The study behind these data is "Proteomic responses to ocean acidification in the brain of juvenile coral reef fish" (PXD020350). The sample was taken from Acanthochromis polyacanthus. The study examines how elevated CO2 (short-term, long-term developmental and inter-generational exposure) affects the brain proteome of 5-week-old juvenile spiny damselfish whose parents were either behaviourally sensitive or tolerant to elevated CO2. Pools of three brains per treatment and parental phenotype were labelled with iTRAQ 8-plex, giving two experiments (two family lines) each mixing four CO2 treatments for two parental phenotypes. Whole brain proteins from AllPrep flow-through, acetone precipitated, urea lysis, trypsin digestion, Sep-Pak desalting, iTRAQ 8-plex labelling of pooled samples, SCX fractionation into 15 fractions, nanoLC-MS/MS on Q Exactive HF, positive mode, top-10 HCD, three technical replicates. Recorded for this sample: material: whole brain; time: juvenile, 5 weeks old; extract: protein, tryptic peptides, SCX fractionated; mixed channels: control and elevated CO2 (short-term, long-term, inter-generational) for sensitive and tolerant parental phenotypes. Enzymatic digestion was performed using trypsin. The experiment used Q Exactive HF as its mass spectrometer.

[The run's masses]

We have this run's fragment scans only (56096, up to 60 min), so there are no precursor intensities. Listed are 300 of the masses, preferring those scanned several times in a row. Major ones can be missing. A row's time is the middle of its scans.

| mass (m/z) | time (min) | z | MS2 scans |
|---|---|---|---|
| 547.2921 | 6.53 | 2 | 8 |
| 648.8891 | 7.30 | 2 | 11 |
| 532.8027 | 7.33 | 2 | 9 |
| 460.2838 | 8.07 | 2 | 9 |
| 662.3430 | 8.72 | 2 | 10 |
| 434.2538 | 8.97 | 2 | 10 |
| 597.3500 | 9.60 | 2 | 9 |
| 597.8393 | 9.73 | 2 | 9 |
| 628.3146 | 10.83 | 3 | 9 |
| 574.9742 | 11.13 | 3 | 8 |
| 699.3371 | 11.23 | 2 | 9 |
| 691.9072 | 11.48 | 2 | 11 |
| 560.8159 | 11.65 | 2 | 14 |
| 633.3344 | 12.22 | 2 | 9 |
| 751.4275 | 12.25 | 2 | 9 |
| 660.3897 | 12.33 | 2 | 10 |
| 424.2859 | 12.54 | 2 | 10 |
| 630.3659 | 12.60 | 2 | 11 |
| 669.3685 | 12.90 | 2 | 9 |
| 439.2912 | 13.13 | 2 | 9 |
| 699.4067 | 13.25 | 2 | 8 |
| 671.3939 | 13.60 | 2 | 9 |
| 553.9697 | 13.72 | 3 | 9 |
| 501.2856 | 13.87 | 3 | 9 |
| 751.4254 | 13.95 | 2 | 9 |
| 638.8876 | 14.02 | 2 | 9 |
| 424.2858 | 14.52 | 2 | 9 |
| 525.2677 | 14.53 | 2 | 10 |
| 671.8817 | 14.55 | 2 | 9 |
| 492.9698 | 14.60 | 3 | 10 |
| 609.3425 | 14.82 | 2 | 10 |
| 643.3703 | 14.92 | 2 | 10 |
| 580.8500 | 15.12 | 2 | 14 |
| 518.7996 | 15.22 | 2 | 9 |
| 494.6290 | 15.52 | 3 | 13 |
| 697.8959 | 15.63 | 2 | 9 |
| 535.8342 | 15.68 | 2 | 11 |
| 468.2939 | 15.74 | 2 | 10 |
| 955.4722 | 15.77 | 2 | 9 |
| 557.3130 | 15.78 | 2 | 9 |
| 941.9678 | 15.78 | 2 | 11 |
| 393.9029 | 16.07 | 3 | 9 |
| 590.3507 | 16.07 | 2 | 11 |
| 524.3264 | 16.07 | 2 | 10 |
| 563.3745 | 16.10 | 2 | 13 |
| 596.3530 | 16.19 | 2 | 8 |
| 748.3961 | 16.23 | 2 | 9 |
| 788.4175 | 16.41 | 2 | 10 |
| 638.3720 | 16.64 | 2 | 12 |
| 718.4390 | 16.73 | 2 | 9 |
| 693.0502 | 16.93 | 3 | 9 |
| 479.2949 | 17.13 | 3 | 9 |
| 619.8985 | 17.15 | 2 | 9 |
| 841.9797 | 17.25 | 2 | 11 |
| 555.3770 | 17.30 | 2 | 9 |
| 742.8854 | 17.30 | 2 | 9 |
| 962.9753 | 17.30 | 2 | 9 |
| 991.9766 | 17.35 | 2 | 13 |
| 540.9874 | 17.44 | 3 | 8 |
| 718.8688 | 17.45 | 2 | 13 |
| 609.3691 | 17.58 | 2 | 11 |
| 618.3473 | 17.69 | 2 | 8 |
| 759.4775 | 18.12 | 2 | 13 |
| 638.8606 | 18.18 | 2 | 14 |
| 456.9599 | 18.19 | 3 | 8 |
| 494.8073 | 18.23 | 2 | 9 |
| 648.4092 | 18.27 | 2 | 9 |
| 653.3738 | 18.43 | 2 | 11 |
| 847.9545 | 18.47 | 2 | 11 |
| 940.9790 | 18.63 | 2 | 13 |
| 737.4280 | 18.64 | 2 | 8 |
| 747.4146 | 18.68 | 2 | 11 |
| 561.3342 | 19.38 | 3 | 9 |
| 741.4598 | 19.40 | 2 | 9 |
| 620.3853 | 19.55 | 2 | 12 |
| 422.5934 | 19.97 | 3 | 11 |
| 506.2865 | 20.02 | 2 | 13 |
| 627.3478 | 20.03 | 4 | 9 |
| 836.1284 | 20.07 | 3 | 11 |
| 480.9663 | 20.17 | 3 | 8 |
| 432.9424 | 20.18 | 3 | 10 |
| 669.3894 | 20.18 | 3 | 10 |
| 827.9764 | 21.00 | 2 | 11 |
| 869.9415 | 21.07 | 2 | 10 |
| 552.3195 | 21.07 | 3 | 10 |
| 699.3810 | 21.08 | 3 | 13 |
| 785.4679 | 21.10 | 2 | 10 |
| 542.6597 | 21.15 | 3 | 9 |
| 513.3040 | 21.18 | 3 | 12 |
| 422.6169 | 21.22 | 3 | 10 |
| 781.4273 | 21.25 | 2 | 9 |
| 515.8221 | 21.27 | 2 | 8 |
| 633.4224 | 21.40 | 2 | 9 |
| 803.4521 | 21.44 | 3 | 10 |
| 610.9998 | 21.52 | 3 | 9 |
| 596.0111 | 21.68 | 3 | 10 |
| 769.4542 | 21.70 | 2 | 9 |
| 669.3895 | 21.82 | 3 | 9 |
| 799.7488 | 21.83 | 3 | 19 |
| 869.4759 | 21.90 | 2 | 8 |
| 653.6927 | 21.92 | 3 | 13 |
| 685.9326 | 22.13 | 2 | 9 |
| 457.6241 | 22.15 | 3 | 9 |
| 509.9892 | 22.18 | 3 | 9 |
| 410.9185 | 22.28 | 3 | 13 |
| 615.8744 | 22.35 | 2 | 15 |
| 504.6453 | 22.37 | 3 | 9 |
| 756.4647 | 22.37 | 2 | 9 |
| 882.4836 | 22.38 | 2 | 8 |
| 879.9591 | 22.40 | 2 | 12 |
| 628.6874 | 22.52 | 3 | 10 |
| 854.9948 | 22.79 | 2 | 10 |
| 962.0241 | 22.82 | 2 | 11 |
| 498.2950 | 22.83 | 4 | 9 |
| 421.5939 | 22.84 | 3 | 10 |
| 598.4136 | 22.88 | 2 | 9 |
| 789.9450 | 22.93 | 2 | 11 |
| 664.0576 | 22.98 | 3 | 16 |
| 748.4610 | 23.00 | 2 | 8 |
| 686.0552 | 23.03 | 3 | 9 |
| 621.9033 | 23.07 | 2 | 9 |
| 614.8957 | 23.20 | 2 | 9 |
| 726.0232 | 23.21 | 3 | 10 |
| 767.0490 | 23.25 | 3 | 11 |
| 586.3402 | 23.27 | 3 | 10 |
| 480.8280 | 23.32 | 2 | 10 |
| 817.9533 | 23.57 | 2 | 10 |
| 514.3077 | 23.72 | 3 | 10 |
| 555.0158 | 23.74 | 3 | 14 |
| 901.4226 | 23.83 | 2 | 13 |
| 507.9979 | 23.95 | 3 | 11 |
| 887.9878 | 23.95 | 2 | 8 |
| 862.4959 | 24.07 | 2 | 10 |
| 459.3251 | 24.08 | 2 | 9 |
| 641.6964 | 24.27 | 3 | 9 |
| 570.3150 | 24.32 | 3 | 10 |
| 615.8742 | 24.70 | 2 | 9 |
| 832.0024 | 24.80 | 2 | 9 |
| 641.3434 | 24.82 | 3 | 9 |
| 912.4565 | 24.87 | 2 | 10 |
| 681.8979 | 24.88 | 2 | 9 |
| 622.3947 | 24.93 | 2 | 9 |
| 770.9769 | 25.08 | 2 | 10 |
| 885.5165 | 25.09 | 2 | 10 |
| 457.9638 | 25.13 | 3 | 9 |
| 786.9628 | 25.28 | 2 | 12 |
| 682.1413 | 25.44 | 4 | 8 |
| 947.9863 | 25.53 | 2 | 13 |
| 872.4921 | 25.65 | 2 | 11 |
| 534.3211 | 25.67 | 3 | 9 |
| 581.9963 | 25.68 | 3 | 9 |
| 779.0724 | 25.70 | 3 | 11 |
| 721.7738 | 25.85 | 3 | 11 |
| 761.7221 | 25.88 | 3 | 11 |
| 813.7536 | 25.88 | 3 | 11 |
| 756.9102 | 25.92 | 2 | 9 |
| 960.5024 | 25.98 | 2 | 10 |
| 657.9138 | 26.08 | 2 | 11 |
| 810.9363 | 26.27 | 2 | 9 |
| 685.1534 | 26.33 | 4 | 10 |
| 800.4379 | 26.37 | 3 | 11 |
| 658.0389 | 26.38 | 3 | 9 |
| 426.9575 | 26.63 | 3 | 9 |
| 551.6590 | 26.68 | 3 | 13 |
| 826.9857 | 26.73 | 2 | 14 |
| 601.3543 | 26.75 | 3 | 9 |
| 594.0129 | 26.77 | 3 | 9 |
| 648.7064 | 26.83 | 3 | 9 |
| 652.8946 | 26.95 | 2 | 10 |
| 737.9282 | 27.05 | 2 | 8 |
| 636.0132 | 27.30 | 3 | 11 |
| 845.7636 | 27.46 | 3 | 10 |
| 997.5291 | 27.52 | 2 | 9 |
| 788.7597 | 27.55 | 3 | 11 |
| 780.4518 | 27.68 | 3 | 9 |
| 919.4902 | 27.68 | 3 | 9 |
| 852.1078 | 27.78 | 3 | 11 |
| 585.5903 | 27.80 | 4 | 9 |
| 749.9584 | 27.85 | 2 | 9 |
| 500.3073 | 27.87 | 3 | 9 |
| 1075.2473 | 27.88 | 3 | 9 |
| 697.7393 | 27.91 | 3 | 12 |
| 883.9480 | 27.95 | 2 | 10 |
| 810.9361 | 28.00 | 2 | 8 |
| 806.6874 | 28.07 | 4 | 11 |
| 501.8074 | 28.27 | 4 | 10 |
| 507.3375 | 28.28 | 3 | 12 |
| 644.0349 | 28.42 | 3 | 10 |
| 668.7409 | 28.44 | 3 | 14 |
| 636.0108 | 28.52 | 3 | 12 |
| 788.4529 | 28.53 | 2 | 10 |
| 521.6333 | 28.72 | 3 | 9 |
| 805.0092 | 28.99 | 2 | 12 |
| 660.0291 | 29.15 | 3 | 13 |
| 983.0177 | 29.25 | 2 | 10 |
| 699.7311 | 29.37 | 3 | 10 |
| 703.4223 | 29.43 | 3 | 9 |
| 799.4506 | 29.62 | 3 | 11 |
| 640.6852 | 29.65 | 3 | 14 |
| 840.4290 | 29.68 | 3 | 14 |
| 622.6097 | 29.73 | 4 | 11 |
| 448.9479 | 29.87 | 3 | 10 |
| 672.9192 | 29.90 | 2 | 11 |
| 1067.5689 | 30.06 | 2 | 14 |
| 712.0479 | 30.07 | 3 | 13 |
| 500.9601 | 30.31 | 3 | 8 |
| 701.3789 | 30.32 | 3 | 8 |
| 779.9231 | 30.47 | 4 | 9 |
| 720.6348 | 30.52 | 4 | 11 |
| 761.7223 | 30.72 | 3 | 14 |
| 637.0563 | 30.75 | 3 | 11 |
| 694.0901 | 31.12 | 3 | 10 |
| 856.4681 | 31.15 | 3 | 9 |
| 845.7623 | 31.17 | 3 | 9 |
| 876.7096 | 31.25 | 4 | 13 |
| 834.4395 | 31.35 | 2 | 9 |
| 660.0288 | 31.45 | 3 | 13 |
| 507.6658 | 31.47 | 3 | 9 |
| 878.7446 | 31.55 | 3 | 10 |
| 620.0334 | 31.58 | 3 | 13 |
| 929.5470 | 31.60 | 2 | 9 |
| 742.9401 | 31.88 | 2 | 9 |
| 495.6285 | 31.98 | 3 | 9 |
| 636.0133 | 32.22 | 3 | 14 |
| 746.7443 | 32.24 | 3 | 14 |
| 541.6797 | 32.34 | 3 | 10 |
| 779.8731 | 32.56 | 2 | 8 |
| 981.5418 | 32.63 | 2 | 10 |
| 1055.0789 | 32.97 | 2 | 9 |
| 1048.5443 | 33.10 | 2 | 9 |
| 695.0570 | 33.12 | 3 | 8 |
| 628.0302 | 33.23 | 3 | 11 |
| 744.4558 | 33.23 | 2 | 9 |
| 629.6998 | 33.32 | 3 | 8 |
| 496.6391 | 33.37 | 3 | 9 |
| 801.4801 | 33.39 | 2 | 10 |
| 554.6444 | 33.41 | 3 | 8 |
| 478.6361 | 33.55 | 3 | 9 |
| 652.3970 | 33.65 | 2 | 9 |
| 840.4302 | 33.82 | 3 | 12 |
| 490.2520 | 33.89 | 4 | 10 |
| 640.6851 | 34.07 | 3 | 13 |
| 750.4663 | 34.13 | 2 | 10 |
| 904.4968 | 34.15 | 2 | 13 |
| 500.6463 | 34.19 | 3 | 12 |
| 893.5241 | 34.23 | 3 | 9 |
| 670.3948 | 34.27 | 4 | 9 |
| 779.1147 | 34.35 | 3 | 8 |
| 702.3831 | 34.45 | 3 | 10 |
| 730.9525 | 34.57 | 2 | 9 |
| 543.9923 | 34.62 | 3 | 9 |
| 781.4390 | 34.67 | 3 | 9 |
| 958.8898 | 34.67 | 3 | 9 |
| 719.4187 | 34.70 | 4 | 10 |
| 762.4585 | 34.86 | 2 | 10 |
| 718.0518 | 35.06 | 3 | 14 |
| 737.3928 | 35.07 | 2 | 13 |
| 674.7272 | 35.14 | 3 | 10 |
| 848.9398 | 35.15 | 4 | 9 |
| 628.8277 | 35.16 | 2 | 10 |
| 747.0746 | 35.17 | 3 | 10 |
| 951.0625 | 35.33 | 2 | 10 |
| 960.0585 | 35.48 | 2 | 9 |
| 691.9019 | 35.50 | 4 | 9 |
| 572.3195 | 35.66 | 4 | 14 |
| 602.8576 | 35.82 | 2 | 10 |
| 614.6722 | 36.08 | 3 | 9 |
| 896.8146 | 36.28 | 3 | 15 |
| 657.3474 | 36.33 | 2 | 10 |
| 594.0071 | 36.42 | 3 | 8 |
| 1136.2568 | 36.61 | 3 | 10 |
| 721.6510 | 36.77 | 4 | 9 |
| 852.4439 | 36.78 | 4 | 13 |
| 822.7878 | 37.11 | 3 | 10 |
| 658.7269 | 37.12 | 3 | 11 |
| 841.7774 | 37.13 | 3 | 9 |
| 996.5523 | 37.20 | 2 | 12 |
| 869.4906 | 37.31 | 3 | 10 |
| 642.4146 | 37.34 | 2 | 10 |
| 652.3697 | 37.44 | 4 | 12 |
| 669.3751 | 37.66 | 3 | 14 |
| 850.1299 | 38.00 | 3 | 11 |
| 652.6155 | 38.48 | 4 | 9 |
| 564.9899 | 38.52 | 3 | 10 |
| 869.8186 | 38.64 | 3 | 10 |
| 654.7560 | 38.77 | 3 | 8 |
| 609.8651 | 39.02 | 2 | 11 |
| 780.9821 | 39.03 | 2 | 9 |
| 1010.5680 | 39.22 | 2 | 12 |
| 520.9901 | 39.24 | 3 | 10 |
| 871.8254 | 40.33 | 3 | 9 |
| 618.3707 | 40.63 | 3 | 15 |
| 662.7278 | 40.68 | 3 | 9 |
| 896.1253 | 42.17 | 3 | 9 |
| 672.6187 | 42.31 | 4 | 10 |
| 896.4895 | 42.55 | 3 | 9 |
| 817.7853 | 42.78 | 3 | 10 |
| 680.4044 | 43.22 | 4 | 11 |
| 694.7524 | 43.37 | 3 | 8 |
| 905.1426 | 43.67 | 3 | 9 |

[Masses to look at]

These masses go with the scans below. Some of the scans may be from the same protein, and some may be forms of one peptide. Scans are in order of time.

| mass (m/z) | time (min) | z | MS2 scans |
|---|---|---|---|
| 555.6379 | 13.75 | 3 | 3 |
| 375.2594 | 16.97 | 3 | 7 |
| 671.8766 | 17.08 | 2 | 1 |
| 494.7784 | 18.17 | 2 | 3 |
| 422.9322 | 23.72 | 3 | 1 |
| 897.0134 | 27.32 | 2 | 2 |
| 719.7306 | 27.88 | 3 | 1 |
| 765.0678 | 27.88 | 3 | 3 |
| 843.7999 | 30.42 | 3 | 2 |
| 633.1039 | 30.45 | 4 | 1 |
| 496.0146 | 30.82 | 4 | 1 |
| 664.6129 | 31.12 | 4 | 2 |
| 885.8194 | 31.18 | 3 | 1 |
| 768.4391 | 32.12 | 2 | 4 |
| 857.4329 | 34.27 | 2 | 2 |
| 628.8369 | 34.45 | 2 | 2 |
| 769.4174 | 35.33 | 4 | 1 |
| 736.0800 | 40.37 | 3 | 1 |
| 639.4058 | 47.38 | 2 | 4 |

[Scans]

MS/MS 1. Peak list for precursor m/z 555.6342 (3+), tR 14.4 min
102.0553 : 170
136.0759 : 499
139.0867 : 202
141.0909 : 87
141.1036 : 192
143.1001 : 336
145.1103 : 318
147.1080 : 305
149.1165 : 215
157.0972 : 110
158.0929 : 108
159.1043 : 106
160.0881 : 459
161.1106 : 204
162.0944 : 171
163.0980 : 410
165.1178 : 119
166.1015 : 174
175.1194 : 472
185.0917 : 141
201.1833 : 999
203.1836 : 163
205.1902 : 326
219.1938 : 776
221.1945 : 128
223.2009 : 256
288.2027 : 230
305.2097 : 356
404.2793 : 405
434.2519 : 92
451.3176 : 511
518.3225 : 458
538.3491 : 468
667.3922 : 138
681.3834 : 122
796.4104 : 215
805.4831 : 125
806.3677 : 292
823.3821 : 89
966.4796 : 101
Explained peaks: 451.3176 [y1], 538.3491 [y2], 667.3922 [y3], 404.2793 [b1], 518.3225 [b2], 681.3834 [b3], 796.4104 [b4], 102.0553 [immonium E], 136.0759 [immonium Y], 305.2097 [intact tag]
Rank 1: [iTRAQ8plex]-VNYDTTESK[iTRAQ8plex], very strong
Source protein: Small nuclear ribonucleoprotein 70 (U1) (A0A3Q1ER08)

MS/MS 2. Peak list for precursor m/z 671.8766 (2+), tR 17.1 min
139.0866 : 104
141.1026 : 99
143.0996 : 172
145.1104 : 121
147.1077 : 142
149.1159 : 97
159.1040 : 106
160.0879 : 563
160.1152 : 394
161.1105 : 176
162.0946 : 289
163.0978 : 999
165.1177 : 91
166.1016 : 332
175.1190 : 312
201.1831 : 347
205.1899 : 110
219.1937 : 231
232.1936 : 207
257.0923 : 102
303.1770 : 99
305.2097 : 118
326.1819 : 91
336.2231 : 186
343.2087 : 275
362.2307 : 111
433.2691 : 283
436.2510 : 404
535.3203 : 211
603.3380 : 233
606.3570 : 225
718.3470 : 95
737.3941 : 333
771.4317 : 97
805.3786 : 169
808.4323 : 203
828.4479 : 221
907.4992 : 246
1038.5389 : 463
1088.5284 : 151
Explained peaks: 175.1190 [y1], 343.2087 [y3], 737.3941 [y7], 808.4323 [y8], 907.4992 [y9], 436.2510 [b1], 535.3203 [b2], 606.3570 [b3], 326.1819 [y3-NH3]
Rank 1: [iTRAQ8plex]-MVAPPAEPAR, very strong
Source protein: LIM domain binding 2a (A0A3Q1FUW9)

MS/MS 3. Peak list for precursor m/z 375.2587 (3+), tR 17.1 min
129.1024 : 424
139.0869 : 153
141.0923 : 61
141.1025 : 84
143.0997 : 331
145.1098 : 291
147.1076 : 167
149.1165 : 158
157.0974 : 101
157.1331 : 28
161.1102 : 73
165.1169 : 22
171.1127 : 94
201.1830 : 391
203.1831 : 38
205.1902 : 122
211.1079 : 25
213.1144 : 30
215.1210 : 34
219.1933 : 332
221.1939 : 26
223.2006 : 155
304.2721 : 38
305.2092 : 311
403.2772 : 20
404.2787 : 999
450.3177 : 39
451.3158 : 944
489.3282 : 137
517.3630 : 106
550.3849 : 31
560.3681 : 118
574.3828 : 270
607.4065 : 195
Explained peaks: none
Rank 1: no reliable match

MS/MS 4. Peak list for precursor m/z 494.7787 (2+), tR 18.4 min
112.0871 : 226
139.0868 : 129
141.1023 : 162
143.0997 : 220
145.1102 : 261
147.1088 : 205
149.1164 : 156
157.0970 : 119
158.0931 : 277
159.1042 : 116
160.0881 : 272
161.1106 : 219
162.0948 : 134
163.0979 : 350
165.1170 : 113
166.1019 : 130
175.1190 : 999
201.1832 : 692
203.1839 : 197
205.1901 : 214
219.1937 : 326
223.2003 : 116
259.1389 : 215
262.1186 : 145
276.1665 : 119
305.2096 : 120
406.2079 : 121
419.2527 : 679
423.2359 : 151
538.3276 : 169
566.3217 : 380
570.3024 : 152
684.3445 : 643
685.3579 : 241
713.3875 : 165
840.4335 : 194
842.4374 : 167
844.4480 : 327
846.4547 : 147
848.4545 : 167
Explained peaks: none
Rank 1: unassigned

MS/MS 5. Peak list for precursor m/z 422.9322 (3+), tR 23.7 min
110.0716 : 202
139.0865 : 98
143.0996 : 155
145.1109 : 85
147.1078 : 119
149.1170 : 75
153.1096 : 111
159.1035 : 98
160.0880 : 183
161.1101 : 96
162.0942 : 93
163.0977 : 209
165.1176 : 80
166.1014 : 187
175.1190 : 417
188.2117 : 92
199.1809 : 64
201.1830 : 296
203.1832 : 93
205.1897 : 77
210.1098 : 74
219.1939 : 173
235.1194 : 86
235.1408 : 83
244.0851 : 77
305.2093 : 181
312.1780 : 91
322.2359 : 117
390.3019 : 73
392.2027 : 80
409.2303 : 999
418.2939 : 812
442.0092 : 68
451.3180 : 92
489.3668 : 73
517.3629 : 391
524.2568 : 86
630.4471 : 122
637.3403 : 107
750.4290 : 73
Explained peaks: 175.1190 [y1], 312.1780 [y2], 409.2303 [y3], 524.2568 [y4], 637.3403 [y5], 750.4290 [y6], 418.2939 [b1], 517.3629 [b2], 630.4471 [b3], 392.2027 [y3-NH3], 390.3019 [a1], 489.3668 [a2], 235.1194 [int(PH)], 110.0716 [immonium H]
Rank 1: [iTRAQ8plex]-LVLLDPHR, very strong
Source protein: tRNA (guanine(37)-N1)-methyltransferase (TRMT5, A0A3Q1F8X9)

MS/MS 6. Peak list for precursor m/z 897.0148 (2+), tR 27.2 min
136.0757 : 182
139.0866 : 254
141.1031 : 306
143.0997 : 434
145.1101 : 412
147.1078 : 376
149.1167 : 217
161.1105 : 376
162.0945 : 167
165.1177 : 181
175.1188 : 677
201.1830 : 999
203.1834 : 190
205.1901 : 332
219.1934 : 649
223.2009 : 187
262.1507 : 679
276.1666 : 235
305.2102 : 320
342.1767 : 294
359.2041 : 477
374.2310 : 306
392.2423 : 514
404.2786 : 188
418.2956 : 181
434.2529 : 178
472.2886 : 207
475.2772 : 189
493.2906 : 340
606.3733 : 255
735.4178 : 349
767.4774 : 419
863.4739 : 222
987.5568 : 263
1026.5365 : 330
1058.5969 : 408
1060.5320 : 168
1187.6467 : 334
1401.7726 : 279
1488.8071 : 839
Explained peaks: 175.1188 [y1], 262.1507 [y2], 359.2041 [y3], 472.2886 [y4], 767.4774 [y7], 987.5568 [y9], 1058.5969 [y10], 1187.6467 [y11], 1401.7726 [y13], 392.2423 [b1], 493.2906 [b2], 606.3733 [b3], 735.4178 [b4], 863.4739 [b6], 1026.5365 [b7], 342.1767 [y3-NH3], 475.2772 [b2-H2O], 136.0757 [immonium Y], 305.2102 [intact tag]
Rank 1: [iTRAQ8plex]-STIEAGYPVVLPSR, strong
Source protein: Retinaldehyde-binding protein 1-like (A0A3Q1FB40)

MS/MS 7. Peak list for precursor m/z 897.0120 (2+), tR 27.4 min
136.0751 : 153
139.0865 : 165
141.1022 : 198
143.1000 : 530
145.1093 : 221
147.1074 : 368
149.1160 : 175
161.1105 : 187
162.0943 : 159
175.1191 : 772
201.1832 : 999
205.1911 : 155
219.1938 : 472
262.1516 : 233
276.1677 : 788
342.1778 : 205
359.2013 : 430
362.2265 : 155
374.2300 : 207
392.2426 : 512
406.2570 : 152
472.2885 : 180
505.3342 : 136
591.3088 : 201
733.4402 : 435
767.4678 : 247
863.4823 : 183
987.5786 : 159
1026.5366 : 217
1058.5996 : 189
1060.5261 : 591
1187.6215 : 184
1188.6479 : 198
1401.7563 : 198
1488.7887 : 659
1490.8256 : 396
The same precursor as scan 6 and at about the same time. Shared peaks include that scan's y2, y3, y4, y7, y9, y10, y11 and y13.
Explained peaks: 175.1191 [y1], 262.1516 [y2], 359.2013 [y3], 472.2885 [y4], 767.4678 [y7], 987.5786 [y9], 1058.5996 [y10], 1187.6215 [y11], 1401.7563 [y13], 392.2426 [b1], 863.4823 [b6], 1026.5366 [b7], 342.1778 [y3-NH3], 136.0751 [immonium Y]
Rank 1: [iTRAQ8plex]-STIEAGYPVVLPSR, very strong
Source protein: Retinaldehyde-binding protein 1-like (A0A3Q1FB40)

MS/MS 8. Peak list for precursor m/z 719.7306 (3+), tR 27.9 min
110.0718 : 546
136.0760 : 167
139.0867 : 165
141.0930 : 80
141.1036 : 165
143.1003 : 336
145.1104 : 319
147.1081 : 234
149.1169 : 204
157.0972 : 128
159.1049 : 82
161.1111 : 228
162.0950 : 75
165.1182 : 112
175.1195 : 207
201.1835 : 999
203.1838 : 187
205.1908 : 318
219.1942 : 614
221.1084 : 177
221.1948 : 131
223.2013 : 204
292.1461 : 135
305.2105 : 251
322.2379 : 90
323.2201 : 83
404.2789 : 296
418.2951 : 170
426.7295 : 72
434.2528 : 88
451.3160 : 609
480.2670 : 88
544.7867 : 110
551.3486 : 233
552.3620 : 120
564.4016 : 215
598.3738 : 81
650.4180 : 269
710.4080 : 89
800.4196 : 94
Explained peaks: 451.3160 [y1], 564.4016 [y2], 404.2789 [b1], 551.3486 [b2], 650.4180 [b3], 480.2670 [b6++], 544.7867 [b7++], 110.0718 [immonium H], 136.0760 [immonium Y], 305.2105 [intact tag]
Rank 1: [iTRAQ8plex]-VFVHGDELDNYLK[iTRAQ8plex], very strong
Source protein: Retinaldehyde-binding protein 1-like (A0A3Q1FB40)

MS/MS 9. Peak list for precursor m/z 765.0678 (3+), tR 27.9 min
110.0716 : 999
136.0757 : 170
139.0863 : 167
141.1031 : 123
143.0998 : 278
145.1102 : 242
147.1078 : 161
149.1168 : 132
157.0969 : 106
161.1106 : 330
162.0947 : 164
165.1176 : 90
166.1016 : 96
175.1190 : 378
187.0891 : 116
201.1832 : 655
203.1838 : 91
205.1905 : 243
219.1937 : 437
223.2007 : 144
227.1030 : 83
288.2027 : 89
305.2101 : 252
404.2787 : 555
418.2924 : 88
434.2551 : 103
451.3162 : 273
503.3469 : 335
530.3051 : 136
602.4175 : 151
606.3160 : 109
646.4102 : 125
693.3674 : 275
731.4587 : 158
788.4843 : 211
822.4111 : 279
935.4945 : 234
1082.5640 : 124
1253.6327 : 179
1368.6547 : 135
Explained peaks: 175.1190 [y1], 288.2027 [y2], 530.3051 [y5], 693.3674 [y6], 822.4111 [y7], 935.4945 [y8], 1082.5640 [y9], 1253.6327 [y11], 1368.6547 [y12], 404.2787 [b1], 503.3469 [b2], 602.4175 [b3], 731.4587 [b4], 788.4843 [b5], 606.3160 [b9++], 110.0716 [immonium H], 136.0757 [immonium Y], 305.2101 [intact tag]
Rank 1: [iTRAQ8plex]-VVVEGHDGNFLEYGNALR, very strong
Source protein: Leucine-rich repeat neuronal protein 4-like (A0A3Q1H2C9)

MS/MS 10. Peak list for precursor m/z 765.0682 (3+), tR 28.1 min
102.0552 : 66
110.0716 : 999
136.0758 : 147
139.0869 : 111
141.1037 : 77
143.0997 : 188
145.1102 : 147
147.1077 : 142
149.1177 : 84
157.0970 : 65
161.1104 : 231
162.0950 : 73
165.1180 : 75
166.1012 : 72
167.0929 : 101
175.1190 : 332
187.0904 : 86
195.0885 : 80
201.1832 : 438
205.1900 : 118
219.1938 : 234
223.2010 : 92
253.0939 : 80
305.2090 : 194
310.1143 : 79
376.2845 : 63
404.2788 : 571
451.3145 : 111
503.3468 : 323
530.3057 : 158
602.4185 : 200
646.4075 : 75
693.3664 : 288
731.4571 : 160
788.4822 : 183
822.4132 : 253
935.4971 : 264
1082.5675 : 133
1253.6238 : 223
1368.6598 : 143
Same precursor as scan 9 and at about the same time. Shared peaks include scan 9's y1, y5, y6, y7, y8, y9, y11 and y12.
Explained peaks: 175.1190 [y1], 530.3057 [y5], 693.3664 [y6], 822.4132 [y7], 935.4971 [y8], 1082.5675 [y9], 1253.6238 [y11], 1368.6598 [y12], 404.2788 [b1], 503.3468 [b2], 602.4185 [b3], 731.4571 [b4], 788.4822 [b5], 376.2845 [a1], 167.0929 [int(GH-CO)], 195.0885 [int(GH)], 253.0939 [int(HD)], 310.1143 [int(GHD)], 102.0552 [immonium E], 110.0716 [immonium H], 136.0758 [immonium Y]
Rank 1: [iTRAQ8plex]-VVVEGHDGNFLEYGNALR, very strong
Source protein: Leucine-rich repeat neuronal protein 4-like (A0A3Q1H2C9)

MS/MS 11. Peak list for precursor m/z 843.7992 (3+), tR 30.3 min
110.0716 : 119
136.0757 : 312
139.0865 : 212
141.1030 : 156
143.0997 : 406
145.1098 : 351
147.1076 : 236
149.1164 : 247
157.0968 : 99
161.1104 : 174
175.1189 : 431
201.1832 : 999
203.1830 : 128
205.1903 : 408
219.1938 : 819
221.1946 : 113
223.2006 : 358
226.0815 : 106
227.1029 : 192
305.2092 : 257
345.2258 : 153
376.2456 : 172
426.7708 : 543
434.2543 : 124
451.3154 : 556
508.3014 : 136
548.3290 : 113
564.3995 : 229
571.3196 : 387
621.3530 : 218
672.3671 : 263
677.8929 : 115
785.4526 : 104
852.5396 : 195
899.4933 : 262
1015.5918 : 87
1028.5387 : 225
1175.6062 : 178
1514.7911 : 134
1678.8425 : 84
Explained peaks: 175.1189 [y1], 345.2258 [y3], 571.3196 [y5], 672.3671 [y6], 785.4526 [y7], 899.4933 [y8], 1028.5387 [y9], 1175.6062 [y10], 1514.7911 [y13], 852.5396 [b2], 426.7708 [b2++], 1015.5918 [b3], 508.3014 [b3++], 621.3530 [b5++], 677.8929 [b6++], 136.0757 [immonium Y]
Rank 1: [iTRAQ8plex]-K[iTRAQ8plex]DYPELFENLTPEAVR, very strong
Source protein: Retinaldehyde-binding protein 1-like (A0A3Q1FB40)

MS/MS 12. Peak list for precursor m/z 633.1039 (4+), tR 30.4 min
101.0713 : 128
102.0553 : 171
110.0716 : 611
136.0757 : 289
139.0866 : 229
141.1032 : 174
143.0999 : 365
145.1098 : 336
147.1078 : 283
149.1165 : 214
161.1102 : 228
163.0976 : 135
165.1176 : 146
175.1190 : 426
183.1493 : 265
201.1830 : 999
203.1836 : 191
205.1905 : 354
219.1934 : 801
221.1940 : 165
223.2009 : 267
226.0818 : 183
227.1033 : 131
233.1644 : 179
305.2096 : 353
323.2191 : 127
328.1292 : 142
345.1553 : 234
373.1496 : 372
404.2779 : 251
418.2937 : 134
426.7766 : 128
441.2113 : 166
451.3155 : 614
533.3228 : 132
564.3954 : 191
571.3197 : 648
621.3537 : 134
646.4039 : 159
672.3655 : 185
The same neutral mass as scan 11, in a different charge state and at about the same time. The peaks in common include that scan's b2++, b5++, y1, y5 and y6.
Explained peaks: 175.1190 [y1], 571.3197 [y5], 672.3655 [y6], 426.7766 [b2++], 621.3537 [b5++], 102.0553 [immonium E], 136.0757 [immonium Y]
Rank 1: [iTRAQ8plex]-K[iTRAQ8plex]DYPELFENLTPEAVR, strong
Source protein: Retinaldehyde-binding protein 1-like (A0A3Q1FB40)

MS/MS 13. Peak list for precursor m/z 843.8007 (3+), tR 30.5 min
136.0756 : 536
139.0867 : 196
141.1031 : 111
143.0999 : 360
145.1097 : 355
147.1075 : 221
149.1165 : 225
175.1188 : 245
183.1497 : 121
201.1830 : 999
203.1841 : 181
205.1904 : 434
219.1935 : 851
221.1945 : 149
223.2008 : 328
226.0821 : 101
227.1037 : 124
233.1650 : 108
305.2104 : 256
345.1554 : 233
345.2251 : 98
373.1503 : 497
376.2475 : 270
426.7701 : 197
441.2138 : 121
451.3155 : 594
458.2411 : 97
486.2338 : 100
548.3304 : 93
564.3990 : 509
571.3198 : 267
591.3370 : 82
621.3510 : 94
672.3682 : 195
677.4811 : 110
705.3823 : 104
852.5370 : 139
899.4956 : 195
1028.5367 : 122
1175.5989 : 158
The same precursor as scan 11 and at about the same time. Shared peaks include scan 11's b5++, y1, y3, y5, y6, y8, y9 and y10.
Explained peaks: 175.1188 [y1], 345.2251 [y3], 571.3198 [y5], 672.3682 [y6], 899.4956 [y8], 1028.5367 [y9], 1175.5989 [y10], 852.5370 [b2], 426.7701 [b2++], 621.3510 [b5++], 136.0756 [immonium Y], 305.2104 [intact tag]
Rank 1: [iTRAQ8plex]-K[iTRAQ8plex]DYPELFENLTPEAVR, very strong
Source protein: Retinaldehyde-binding protein 1-like (A0A3Q1FB40)

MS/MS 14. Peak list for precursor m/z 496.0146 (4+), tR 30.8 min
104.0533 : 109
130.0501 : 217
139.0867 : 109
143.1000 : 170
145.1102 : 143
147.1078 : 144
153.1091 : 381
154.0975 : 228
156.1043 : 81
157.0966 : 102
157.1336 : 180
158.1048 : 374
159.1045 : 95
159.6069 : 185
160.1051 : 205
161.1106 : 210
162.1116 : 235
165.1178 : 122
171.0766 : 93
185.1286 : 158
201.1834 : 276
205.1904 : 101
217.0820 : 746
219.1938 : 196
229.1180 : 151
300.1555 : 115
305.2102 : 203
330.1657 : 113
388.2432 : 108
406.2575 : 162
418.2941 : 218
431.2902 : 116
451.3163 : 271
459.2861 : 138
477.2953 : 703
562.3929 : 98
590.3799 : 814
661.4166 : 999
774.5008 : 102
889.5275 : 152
Explained peaks: none
Rank 1: unidentified

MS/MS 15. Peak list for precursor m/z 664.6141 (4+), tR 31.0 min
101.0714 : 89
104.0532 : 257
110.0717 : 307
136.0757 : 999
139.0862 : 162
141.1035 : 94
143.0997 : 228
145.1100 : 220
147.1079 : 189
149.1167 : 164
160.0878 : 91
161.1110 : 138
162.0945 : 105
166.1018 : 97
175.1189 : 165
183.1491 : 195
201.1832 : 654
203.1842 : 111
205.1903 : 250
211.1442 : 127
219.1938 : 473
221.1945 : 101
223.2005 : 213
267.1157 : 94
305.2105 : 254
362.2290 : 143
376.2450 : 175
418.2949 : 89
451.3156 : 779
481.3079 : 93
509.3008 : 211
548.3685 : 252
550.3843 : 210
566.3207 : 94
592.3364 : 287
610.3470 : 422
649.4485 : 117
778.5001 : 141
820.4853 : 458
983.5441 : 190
Explained peaks: 451.3156 [y1], 550.3843 [y2], 649.4485 [y3], 778.5001 [y4], 362.2290 [b1], 509.3008 [b2], 610.3470 [b3], 820.4853 [b5], 983.5441 [b6], 592.3364 [b3-H2O], 481.3079 [a2], 183.1491 [int(PL-CO)], 211.1442 [int(PL)], 101.0714 [immonium Q], 104.0532 [immonium M], 110.0717 [immonium H], 136.0757 [immonium Y], 305.2105 [intact tag]
Rank 1: [iTRAQ8plex]-GFTPLYMAAQENHLEVVK[iTRAQ8plex], very strong
Source protein: Uncharacterized protein (A0A3Q1ETX4)

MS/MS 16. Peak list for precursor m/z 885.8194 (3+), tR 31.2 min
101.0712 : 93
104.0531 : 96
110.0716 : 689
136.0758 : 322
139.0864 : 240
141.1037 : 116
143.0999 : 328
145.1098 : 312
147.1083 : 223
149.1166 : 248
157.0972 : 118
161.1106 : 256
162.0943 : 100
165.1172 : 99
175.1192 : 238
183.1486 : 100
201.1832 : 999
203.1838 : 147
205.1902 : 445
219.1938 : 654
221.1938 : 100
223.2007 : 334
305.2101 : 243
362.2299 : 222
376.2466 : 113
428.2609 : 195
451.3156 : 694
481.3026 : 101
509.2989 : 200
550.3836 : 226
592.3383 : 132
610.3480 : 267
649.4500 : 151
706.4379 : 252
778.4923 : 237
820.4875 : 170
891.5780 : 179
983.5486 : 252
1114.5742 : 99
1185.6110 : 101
The same neutral mass as scan 15, in a different charge state and at about the same time. The peaks in common include that scan's b2, b3, b5, b6, y1, y2, y3 and y4.
Explained peaks: 451.3156 [y1], 550.3836 [y2], 649.4500 [y3], 778.4923 [y4], 891.5780 [y5], 362.2299 [b1], 509.2989 [b2], 610.3480 [b3], 820.4875 [b5], 983.5486 [b6], 1114.5742 [b7], 1185.6110 [b8], 592.3383 [b3-H2O], 481.3026 [a2], 101.0712 [immonium Q], 104.0531 [immonium M], 110.0716 [immonium H], 136.0758 [immonium Y], 305.2101 [intact tag]
Rank 1: [iTRAQ8plex]-GFTPLYMAAQENHLEVVK[iTRAQ8plex], very strong
Source protein: Uncharacterized protein (A0A3Q1ETX4)

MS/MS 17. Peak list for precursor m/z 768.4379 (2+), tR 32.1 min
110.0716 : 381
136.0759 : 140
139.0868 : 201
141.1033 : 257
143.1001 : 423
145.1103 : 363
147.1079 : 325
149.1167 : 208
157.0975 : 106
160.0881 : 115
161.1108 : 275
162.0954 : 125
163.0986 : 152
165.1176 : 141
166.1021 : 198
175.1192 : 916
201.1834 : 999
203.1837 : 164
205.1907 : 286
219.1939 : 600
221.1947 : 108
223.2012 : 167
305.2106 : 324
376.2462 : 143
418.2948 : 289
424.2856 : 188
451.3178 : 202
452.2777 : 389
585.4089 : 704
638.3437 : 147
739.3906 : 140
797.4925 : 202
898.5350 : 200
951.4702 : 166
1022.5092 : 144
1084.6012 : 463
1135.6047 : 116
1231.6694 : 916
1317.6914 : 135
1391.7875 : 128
Explained peaks: 175.1192 [y1], 585.4089 [y5], 797.4925 [y7], 898.5350 [y8], 1084.6012 [y10], 452.2777 [b1], 638.3437 [b3], 739.3906 [b4], 951.4702 [b6], 1022.5092 [b7], 1135.6047 [b8], 424.2856 [a1], 305.2106 [intact tag]
Rank 1: [iTRAQ8plex]-FGETPDALLLR, very strong
Source protein: Retinaldehyde-binding protein 1-like (A0A3Q1FB40)

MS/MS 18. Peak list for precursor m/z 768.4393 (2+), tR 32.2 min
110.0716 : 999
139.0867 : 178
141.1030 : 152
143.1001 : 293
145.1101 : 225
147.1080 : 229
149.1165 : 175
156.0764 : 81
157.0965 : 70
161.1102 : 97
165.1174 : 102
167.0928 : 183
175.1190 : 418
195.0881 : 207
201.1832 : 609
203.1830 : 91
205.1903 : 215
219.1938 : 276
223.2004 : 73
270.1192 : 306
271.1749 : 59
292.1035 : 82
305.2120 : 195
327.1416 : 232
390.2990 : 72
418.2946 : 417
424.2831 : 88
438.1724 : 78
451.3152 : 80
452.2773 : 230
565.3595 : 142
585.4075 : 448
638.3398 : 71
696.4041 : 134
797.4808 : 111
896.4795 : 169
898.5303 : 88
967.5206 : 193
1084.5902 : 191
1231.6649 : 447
The same precursor as scan 17 and at about the same time. Recurring here: that scan's b1, b3, y1, y5, y7, y8 and y10.
Explained peaks: 175.1190 [y1], 585.4075 [y5], 797.4808 [y7], 898.5303 [y8], 1084.5902 [y10], 452.2773 [b1], 638.3398 [b3], 271.1749 [y2-NH3], 424.2831 [a1], 305.2120 [intact tag]
Rank 1: [iTRAQ8plex]-FGETPDALLLR, very strong
Source protein: Retinaldehyde-binding protein 1-like (A0A3Q1FB40)

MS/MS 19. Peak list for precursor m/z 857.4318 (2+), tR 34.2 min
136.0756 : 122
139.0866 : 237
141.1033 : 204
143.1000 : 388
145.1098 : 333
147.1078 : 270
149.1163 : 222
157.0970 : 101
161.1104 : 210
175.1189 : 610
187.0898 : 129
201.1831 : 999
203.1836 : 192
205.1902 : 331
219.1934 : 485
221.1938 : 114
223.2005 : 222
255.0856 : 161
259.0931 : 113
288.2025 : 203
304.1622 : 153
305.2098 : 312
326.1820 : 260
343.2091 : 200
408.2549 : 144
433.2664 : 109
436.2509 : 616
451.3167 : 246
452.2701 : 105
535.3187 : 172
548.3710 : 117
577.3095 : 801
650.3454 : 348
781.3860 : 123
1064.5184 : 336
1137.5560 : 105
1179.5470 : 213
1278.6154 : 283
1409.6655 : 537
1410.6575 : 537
Explained peaks: 175.1189 [y1], 343.2091 [y3], 577.3095 [y5], 1064.5184 [y9], 1179.5470 [y10], 1278.6154 [y11], 436.2509 [b1], 535.3187 [b2], 650.3454 [b3], 781.3860 [b4], 1137.5560 [b7], 326.1820 [y3-NH3], 408.2549 [a1], 305.2098 [intact tag]
Rank 1: [iTRAQ8plex]-MVDMLQDSFPAR, very strong
Source protein: Retinaldehyde-binding protein 1-like (A0A3Q1FB40)

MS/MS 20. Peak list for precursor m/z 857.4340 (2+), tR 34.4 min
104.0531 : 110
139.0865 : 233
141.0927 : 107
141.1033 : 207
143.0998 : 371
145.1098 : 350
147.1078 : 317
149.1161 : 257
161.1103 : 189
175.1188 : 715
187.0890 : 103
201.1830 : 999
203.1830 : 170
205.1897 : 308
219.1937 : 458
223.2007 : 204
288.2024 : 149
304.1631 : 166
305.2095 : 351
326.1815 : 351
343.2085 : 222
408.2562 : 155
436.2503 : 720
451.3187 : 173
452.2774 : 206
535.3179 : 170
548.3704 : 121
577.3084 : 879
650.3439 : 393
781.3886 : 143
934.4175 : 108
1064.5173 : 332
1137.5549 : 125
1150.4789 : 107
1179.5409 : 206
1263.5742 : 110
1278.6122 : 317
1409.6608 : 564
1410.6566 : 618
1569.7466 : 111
The same precursor as scan 19 and at about the same time. The peaks in common include that scan's b4, b7, y1, y3, y5, y9, y10 and y11.
Explained peaks: 175.1188 [y1], 343.2085 [y3], 577.3084 [y5], 1064.5173 [y9], 1179.5409 [y10], 1278.6122 [y11], 436.2503 [b1], 535.3179 [b2], 650.3439 [b3], 781.3886 [b4], 1137.5549 [b7], 326.1815 [y3-NH3], 408.2562 [a1], 104.0531 [immonium M], 305.2095 [intact tag]
Rank 1: [iTRAQ8plex]-MVDMLQDSFPAR, very strong
Source protein: Retinaldehyde-binding protein 1-like (A0A3Q1FB40)

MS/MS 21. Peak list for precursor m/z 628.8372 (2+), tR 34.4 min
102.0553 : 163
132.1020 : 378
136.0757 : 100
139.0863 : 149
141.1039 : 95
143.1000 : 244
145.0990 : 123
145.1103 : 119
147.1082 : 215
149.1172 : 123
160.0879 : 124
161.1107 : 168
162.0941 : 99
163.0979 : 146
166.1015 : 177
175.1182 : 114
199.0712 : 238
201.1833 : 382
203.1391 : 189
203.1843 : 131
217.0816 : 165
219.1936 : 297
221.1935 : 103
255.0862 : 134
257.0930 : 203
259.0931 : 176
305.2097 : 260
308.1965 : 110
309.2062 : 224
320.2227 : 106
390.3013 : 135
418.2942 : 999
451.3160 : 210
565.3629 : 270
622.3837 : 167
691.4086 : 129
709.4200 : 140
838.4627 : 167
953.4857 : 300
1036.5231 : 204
Explained peaks: 132.1020 [y1], 203.1391 [y2], 418.2942 [b1], 565.3629 [b2], 622.3837 [b3], 709.4200 [b4], 838.4627 [b5], 953.4857 [b6], 691.4086 [b4-H2O], 1036.5231 [b7-H2O], 390.3013 [a1], 102.0553 [immonium E], 305.2097 [intact tag]
Rank 1: [iTRAQ8plex]-IFGSEDTAL, very strong
Source protein: Retinaldehyde-binding protein 1-like (A0A3Q1FB40)

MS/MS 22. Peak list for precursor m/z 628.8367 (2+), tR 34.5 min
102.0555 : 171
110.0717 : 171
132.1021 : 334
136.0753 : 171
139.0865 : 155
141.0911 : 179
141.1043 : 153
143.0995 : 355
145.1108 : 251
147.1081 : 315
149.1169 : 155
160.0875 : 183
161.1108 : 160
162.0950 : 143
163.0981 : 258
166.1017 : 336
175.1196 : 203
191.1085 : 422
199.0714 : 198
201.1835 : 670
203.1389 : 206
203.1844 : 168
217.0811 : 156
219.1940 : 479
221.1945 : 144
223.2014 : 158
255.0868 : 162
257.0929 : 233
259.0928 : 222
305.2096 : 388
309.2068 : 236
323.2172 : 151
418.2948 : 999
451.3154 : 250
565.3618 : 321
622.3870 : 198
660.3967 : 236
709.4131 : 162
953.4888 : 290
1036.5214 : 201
Same precursor as scan 21 and at about the same time. The peaks in common include scan 21's b1, b2, b3, b4, b6, y1 and y2.
Explained peaks: 132.1021 [y1], 203.1389 [y2], 418.2948 [b1], 565.3618 [b2], 622.3870 [b3], 709.4131 [b4], 953.4888 [b6], 1036.5214 [b7-H2O], 102.0555 [immonium E], 305.2096 [intact tag]
Rank 1: [iTRAQ8plex]-IFGSEDTAL, very strong
Source protein: Retinaldehyde-binding protein 1-like (A0A3Q1FB40)

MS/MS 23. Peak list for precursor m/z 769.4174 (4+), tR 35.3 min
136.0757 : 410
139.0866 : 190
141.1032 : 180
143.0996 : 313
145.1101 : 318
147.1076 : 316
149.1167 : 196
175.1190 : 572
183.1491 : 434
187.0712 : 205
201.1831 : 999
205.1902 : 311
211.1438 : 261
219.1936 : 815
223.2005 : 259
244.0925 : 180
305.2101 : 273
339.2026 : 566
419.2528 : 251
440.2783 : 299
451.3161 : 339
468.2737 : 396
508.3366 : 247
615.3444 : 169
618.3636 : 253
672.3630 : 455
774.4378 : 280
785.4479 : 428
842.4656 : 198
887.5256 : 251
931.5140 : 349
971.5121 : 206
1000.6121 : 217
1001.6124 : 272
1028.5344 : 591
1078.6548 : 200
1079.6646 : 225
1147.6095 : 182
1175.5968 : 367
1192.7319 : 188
Explained peaks: none
Rank 1: no peptide assigned

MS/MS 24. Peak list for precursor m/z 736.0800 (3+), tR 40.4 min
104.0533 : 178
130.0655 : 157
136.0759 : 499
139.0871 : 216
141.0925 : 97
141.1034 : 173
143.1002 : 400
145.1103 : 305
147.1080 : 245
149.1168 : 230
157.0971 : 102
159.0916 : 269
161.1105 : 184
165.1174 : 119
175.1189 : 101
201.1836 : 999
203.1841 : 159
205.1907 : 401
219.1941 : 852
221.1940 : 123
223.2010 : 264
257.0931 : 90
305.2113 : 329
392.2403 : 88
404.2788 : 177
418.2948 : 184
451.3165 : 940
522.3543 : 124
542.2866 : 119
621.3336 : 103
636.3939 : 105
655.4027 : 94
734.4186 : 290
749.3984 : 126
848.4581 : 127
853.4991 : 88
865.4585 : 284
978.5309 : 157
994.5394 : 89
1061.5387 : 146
Explained peaks: none
Rank 1: no confident match

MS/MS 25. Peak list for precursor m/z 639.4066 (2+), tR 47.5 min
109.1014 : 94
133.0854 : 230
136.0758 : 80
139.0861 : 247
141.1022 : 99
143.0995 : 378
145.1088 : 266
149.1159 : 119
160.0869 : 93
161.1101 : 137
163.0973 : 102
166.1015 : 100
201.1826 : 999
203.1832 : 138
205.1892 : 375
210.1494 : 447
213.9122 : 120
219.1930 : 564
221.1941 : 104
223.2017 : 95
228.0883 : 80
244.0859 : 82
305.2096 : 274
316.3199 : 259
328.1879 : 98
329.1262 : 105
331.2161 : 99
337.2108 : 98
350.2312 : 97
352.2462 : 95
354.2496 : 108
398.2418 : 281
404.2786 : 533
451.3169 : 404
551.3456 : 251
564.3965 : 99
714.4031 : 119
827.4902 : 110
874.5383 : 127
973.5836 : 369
Explained peaks: none
Rank 1: no reliable match

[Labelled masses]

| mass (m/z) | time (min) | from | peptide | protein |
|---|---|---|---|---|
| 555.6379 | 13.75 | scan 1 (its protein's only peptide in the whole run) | [iTRAQ8plex]-VNYDTTESK[iTRAQ8plex] | Small nuclear ribonucleoprotein 70 (U1) (A0A3Q1ER08) (rests on one peptide) |
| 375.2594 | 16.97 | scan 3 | unknown | - |
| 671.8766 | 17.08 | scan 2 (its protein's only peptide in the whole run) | [iTRAQ8plex]-MVAPPAEPAR | LIM domain binding 2a (A0A3Q1FUW9) (rests on one peptide) |
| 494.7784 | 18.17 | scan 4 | unknown | - |
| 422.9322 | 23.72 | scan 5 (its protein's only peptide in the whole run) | [iTRAQ8plex]-LVLLDPHR | TRMT5 (rests on one peptide) |
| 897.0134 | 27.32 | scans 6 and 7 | [iTRAQ8plex]-STIEAGYPVVLPSR | Retinaldehyde-binding protein 1-like (A0A3Q1FB40) |
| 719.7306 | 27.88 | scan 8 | [iTRAQ8plex]-VFVHGDELDNYLK[iTRAQ8plex] | Retinaldehyde-binding protein 1-like (A0A3Q1FB40) |
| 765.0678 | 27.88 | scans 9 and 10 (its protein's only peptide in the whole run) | [iTRAQ8plex]-VVVEGHDGNFLEYGNALR | Leucine-rich repeat neuronal protein 4-like (A0A3Q1H2C9) (rests on one peptide) |
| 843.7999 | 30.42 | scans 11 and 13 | [iTRAQ8plex]-K[iTRAQ8plex]DYPELFENLTPEAVR | Retinaldehyde-binding protein 1-like (A0A3Q1FB40) |
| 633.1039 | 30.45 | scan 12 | [iTRAQ8plex]-K[iTRAQ8plex]DYPELFENLTPEAVR | Retinaldehyde-binding protein 1-like (A0A3Q1FB40) |
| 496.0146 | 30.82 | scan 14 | unknown | - |
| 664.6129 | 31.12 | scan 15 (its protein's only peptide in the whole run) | [iTRAQ8plex]-GFTPLYMAAQENHLEVVK[iTRAQ8plex] | Uncharacterized protein (A0A3Q1ETX4) (rests on one peptide) |
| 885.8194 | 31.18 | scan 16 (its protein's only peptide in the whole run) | [iTRAQ8plex]-GFTPLYMAAQENHLEVVK[iTRAQ8plex] | Uncharacterized protein (A0A3Q1ETX4) (rests on one peptide) |
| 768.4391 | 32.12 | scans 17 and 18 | [iTRAQ8plex]-FGETPDALLLR | Retinaldehyde-binding protein 1-like (A0A3Q1FB40) |
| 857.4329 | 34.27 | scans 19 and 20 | [iTRAQ8plex]-MVDMLQDSFPAR | Retinaldehyde-binding protein 1-like (A0A3Q1FB40) |
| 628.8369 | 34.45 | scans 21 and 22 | [iTRAQ8plex]-IFGSEDTAL | Retinaldehyde-binding protein 1-like (A0A3Q1FB40) |
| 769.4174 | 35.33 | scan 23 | unknown | - |
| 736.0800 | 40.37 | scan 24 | unknown | - |
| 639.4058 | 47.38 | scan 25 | unknown | - |

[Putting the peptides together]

- Scans 6, 7, 8, 11, 12, 13, 17, 18, 19, 20, 21 and 22: 6 peptides of Retinaldehyde-binding protein 1-like (A0A3Q1FB40). These scans cover residues 87-97, 121-150, 222-233, 265-277 and 304-312 of its 312 residues.